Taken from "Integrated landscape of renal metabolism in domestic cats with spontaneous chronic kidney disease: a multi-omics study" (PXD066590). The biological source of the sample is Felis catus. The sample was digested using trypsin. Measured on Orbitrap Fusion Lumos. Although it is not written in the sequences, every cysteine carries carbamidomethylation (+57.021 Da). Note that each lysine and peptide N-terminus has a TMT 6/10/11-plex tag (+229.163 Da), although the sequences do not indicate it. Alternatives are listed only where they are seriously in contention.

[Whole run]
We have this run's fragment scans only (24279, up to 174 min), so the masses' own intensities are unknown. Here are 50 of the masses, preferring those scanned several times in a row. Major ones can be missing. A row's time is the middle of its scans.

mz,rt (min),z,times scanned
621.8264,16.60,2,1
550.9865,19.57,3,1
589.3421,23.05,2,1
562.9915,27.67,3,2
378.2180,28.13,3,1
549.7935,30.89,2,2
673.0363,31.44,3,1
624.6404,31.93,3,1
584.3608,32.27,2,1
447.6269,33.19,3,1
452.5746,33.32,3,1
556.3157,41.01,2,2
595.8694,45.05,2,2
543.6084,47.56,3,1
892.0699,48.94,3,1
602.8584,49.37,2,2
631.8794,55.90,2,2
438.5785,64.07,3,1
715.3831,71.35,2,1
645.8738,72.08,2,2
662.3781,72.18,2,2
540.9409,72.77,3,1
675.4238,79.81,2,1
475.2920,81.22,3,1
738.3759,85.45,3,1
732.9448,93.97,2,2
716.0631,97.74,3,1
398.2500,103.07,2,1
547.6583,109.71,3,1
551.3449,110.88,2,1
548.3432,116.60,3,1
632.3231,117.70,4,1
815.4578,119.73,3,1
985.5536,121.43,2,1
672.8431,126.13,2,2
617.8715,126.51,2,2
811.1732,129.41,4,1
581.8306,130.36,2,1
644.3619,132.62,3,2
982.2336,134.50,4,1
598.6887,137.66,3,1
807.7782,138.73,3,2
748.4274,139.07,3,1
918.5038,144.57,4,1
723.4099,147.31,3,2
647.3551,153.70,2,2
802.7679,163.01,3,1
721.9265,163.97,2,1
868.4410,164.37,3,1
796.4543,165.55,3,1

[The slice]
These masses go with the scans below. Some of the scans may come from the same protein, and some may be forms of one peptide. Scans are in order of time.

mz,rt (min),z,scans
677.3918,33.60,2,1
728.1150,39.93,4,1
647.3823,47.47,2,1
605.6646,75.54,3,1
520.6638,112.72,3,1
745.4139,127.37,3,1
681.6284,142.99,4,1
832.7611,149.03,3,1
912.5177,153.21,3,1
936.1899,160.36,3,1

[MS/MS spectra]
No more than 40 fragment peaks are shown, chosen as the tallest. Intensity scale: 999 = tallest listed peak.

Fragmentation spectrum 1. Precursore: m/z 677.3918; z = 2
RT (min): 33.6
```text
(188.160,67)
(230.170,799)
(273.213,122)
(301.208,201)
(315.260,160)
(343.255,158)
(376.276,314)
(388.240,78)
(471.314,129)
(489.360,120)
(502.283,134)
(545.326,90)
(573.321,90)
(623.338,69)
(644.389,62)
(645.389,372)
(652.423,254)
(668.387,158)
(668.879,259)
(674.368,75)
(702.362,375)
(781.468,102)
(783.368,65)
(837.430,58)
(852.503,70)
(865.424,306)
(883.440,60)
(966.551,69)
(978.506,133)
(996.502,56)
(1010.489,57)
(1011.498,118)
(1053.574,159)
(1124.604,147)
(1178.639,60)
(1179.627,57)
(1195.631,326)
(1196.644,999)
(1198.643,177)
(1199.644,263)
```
Proposed sequence: ASNAEYLK
Chance of being right: 0.99
Source protein: Milk fat globule EGF and factor V/VIII domain containing (MFGE8, A0ABI7YUF9)
Annotated peaks: tag ion = 230.170 | b5 = 702.362 | y1 = 376.276 | b6 = 865.424 | parent-NH3 2+ = 668.879 | y3 = 652.423 | b1 = 301.208 | y7 = 1053.574 | parent-H2O 2+ = 668.387 | b3 = 502.283 | b7 = 978.506 | a1 = 273.213 | y2 = 489.360 | y4 = 781.468 | b4 = 573.321 | a4 = 545.326 | b2 = 388.240 | a5 = 674.368 | y5 = 852.503 | y6 = 966.551 | a6 = 837.430

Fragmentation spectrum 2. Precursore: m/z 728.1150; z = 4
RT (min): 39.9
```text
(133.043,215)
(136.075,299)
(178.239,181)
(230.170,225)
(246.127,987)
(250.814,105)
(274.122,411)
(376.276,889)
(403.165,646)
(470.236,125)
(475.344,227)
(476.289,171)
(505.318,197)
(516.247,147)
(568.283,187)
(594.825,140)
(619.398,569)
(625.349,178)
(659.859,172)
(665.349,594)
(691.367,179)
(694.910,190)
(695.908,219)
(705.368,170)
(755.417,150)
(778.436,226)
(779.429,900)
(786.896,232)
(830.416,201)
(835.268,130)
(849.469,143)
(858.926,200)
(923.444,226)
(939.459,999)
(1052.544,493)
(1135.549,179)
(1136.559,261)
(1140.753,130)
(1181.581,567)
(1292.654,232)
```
Proposed sequence: KYSNPSNCYSGESQAICEK
Chance of being right: 0.99
Source protein: Alpha-2-macroglobulin (A2M, A0ABI7YCN6)
Annotated peaks: y1 = 376.276 | int(ICE) = 403.165 | y3 = 665.349 | imm Y = 136.075 | b9 2+ = 786.896 | y4 = 778.436 | b12 2+ = 923.444 | tag ion = 230.170 | imm C(cam) = 133.043 | b10 2+ = 830.416 | b11 2+ = 858.926 | y2 = 505.318 | b7 2+ = 625.349 | b4 2+ = 476.289 | b8 2+ = 705.368 | y5 = 849.469

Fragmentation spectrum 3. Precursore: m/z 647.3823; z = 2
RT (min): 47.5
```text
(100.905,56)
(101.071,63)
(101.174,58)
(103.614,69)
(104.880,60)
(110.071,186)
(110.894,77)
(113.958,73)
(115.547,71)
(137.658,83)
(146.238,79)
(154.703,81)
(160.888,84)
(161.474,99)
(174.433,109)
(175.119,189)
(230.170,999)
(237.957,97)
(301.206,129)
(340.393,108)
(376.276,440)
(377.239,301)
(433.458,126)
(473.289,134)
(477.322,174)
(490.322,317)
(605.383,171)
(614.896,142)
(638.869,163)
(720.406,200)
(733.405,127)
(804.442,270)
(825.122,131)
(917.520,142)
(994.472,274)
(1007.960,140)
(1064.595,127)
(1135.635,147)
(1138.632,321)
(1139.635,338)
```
Proposed sequence: FLAENNK
Chance of being right: 0.95
Source protein: VPS35 endosomal protein-sorting factor-like (VPS35L, A0ABI7ZDQ0)
Annotated peaks: tag ion = 230.170 | y1 = 376.276 | b2 = 490.322 | b1 = 377.239 | b5 = 804.442 | parent-NH3 2+ = 638.869 | y6 = 917.520 | y2-NH3 = 473.289 | y4 = 733.405

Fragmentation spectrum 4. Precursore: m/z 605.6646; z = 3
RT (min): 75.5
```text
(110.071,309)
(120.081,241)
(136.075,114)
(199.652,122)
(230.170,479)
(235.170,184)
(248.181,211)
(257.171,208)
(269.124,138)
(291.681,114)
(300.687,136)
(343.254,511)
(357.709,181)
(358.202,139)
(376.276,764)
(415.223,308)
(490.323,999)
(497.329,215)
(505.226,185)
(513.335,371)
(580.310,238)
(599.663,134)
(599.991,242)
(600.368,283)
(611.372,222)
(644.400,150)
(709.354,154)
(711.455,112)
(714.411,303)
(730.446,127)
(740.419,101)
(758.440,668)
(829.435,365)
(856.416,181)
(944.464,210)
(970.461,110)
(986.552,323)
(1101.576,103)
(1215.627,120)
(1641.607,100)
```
Proposed sequence: IFPGNLDN(+0.98)NSHK
Chance of being right: 0.99
Source protein: Milk fat globule EGF and factor V/VIII domain containing (MFGE8, A0ABI7YUF9)
Annotated peaks: b2 = 490.323 | y1 = 376.276 | b5 = 758.440 | b1 = 343.254 | tag ion = 230.170 | y2 = 513.335 | y5 = 829.435 | b7 = 986.552 | imm H = 110.071 | y5 2+ = 415.223 | y4 = 714.411 | y3 = 600.368 | parent-NH3 3+ = 599.991 | imm F = 120.081 | y6 = 944.464 | y2 2+ = 257.171 | y4 2+ = 357.709 | b4 = 644.400 | int(PGN) = 269.124 | y3 2+ = 300.687 | parent-H2O 3+ = 599.663 | a5 = 730.446 | b9 = 1215.627 | y3-H2O 2+ = 291.681 | b8 = 1101.576

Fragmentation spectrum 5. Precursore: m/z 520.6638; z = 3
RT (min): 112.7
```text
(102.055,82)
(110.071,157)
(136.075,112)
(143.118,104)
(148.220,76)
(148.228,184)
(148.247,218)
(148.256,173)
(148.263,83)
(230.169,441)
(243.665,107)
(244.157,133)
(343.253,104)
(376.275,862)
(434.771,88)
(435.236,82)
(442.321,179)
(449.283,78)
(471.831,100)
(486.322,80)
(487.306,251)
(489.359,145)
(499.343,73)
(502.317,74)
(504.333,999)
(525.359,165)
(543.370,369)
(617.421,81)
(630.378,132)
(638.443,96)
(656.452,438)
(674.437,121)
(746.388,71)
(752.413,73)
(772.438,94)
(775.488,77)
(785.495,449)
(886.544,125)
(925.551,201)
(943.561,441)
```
Proposed sequence: LVTLETGIQK
Chance of being right: 0.99
Source protein: PH domain-containing protein (PHLDB1, A0ABI8A001)
Annotated peaks: y2 = 504.333 | y1 = 376.275 | b5 = 785.495 | tag ion = 230.169 | b7 = 943.561 | b4 = 656.452 | b3 = 543.370 | y2-NH3 = 487.306 | b7-H2O = 925.551 | b2 = 442.321 | b3-H2O = 525.359 | y2-NH3 2+ = 244.157 | b6 = 886.544 | y4 = 674.437 | b1 = 343.253 | b4-H2O = 638.443 | imm E = 102.055 | y3 = 617.421 | y2-H2O = 486.322 | y5 = 775.488

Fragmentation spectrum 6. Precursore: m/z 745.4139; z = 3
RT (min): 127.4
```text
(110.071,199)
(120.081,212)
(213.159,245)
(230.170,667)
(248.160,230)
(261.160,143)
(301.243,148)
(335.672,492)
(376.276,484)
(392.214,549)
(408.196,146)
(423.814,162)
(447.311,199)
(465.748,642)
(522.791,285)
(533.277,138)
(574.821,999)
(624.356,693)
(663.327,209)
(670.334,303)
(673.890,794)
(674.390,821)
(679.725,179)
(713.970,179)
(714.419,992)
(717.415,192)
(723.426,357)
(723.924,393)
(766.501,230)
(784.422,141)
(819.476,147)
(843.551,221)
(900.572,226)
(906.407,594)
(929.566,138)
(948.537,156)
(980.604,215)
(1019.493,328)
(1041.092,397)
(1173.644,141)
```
Proposed sequence: SDTHIFIIMGASGDLAK
Chance of being right: 0.90
Source protein: Glucose-6-phosphate 1-dehydrogenase (G6PD, A0ABI7VT50)
Annotated peaks: tag ion = 230.170 | b6 2+ = 465.748 | b5 2+ = 392.214 | b4 2+ = 335.672 | y1 = 376.276 | b4 = 670.334 | imm F = 120.081 | y2 = 447.311 | imm H = 110.071 | y6 = 819.476 | y10-H2O = 1173.644 | b3 = 533.277

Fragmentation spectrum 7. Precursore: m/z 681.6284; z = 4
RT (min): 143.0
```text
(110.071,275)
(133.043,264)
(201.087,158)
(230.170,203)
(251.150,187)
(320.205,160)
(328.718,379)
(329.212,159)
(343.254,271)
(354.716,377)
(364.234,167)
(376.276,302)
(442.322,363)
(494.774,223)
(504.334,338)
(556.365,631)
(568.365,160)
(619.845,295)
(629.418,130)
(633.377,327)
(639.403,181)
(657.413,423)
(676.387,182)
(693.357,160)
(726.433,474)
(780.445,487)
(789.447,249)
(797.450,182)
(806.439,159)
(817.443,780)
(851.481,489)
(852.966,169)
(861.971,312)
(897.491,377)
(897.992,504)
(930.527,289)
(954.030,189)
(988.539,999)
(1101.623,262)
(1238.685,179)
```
Proposed sequence: LVNTCLAEELLHIHAFEQK
Chance of being right: 0.99
Source protein: BolA family member 2 (BOLA2, A0ABI7ZX86)
Annotated peaks: y6 = 988.539 | b5 = 817.443 | b3 = 556.365 | y13 2+ isotope = 897.992 | y5 = 851.481 | y4 = 780.445 | b4 = 657.413 | y13 2+ = 897.491 | b2 = 442.322 | y2 = 504.334 | y3 = 633.377 | y12 2+ = 861.971 | y1 = 376.276 | y8 2+ = 619.845 | b6 = 930.527 | imm H = 110.071 | b1 = 343.254 | imm C(cam) = 133.043 | y7 = 1101.623 | a5 = 789.447 | y6 2+ = 494.774 | tag ion = 230.170 | y14 2+ = 954.030 | int(LH) = 251.150 | y9 2+ = 676.387 | y11 2+ = 797.450 | b4-H2O = 639.403 | y8 = 1238.685 | y12-H2O 2+ = 852.966 | int(LLH) = 364.234 | int(AE) = 201.087 | a4 = 629.418

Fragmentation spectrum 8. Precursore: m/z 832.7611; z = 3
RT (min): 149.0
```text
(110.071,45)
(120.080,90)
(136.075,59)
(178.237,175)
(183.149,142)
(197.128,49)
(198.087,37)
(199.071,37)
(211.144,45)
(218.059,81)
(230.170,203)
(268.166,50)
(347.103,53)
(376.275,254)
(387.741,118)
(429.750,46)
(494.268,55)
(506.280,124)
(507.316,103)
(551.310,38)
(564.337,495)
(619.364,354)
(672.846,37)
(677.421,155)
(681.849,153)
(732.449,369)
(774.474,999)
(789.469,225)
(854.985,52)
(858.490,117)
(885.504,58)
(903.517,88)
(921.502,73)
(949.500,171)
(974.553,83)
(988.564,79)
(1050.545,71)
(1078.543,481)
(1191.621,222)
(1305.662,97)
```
Proposed sequence: FELLGCELNGCAEPLGMK
Chance of being right: 0.99
Source protein: Milk fat globule EGF and factor V/VIII domain containing (MFGE8, A0ABI7YUF9)
Annotated peaks: y5 = 774.474 | y3 = 564.337 | b7 = 1078.543 | b4 = 732.449 | b3 = 619.364 | y1 = 376.275 | b5 = 789.469 | b8 = 1191.621 | tag ion = 230.170 | b6 = 949.500 | y4 = 677.421 | int(PL-CO) = 183.149 | b2 = 506.280 | y5 2+ = 387.741 | y2 = 507.316 | b9 = 1305.662 | imm F = 120.080 | y6 = 903.517 | y7 = 974.553 | int(GC) = 218.059 | a6 = 921.502 | a7 = 1050.545 | y6-H2O = 885.504 | int(GCE) = 347.103 | int(PLG) = 268.166 | int(PL) = 211.144

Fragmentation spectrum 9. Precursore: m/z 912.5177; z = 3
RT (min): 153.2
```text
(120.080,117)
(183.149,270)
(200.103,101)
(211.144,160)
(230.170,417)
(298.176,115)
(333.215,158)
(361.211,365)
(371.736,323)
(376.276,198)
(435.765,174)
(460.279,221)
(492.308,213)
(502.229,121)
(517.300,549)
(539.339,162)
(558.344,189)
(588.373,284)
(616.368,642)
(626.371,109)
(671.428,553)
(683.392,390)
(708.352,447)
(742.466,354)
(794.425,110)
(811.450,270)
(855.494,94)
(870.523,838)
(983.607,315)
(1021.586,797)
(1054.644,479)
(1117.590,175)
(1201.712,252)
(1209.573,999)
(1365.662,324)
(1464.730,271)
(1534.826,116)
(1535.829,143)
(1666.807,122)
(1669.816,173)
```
Proposed sequence: LASGLAQLAFPLSSEPIQGSYK
Chance of being right: 0.99
Source protein: Alpha-2-macroglobulin (A2M, A0ABI7YCN6)
Annotated peaks: b7 = 870.523 | y7 = 1021.586 | b5 = 671.428 | b9 = 1054.644 | tag ion = 230.170 | y4 = 683.392 | b6 = 742.466 | b8 = 983.607 | y5 = 811.450 | int(PL-CO) = 183.149 | b10 = 1201.712 | y1 = 376.276 | b4 = 558.344 | y2 = 539.339 | int(PL) = 211.144 | y12 isotope = 1535.829 | imm F = 120.080 | y12 = 1534.826 | int(PLS) = 298.176 | y5-NH3 = 794.425 | y3 = 626.371 | int(AQ) = 200.103

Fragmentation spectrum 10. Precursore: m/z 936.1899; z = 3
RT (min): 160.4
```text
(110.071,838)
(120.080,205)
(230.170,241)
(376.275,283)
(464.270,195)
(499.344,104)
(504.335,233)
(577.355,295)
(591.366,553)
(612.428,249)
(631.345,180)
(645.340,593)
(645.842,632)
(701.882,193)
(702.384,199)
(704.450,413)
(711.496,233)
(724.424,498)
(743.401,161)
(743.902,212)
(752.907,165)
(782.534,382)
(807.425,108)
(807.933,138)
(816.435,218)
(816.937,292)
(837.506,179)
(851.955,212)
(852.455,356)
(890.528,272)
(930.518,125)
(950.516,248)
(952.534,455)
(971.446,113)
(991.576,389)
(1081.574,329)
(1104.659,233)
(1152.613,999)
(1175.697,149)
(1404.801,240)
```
Proposed sequence: AYIFIDEAHITQALTWLSQK
Chance of being right: 0.99
Source protein: Alpha-2-macroglobulin (A2M, A0ABI7YCN6)
Annotated peaks: b8 = 1152.613 | imm H = 110.071 | b9 2+ isotope = 645.842 | b9 2+ = 645.340 | y3 = 591.366 | b4 = 724.424 | b6 = 952.534 | y4 = 704.450 | y6 = 991.576 | b13 2+ isotope = 852.455 | b7 = 1081.574 | b3 = 577.355 | b12 2+ isotope = 816.937 | y1 = 376.275 | y5 = 890.528 | tag ion = 230.170 | y10 = 1404.801 | y7 = 1104.659 | y2 = 504.335 | b12 2+ = 816.435 | b13 2+ = 851.955 | b11-H2O 2+ isotope = 743.902 | imm F = 120.080 | b10 2+ isotope = 702.384 | b2 = 464.270 | b10 2+ = 701.882 | b5 = 837.506 | b11-H2O 2+ = 743.401 | y8 = 1175.697 | b12-H2O 2+ isotope = 807.933 | parent-NH3 3+ = 930.518 | b12-H2O 2+ = 807.425

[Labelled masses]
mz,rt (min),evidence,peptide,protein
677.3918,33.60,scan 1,ASNAEYLK,MFGE8
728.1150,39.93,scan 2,KYSNPSNCYSGESQAICEK,A2M
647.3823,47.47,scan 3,FLAENNK,VPS35L
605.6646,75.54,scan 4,IFPGNLDN(+0.98)NSHK,MFGE8
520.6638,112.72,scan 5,LVTLETGIQK,PHLDB1
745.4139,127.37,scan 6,SDTHIFIIMGASGDLAK,G6PD
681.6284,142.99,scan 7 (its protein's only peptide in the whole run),LVNTCLAEELLHIHAFEQK,BOLA2 (rests on one peptide)
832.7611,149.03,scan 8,FELLGCELNGCAEPLGMK,MFGE8
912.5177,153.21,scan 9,LASGLAQLAFPLSSEPIQGSYK,A2M
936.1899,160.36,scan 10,AYIFIDEAHITQALTWLSQK,A2M

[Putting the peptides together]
- Scans 1, 4 and 8: 3 peptides of Milk fat globule EGF and factor V/VIII domain containing (MFGE8, A0ABI7YUF9). These scans cover residues 183-190, 255-272 and 378-389 of its 422 residues.
- Scans 2, 9 and 10: 3 peptides of Alpha-2-macroglobulin (A2M, A0ABI7YCN6). These scans cover residues 172-193, 260-278 and 1044-1063 of its 1464 residues.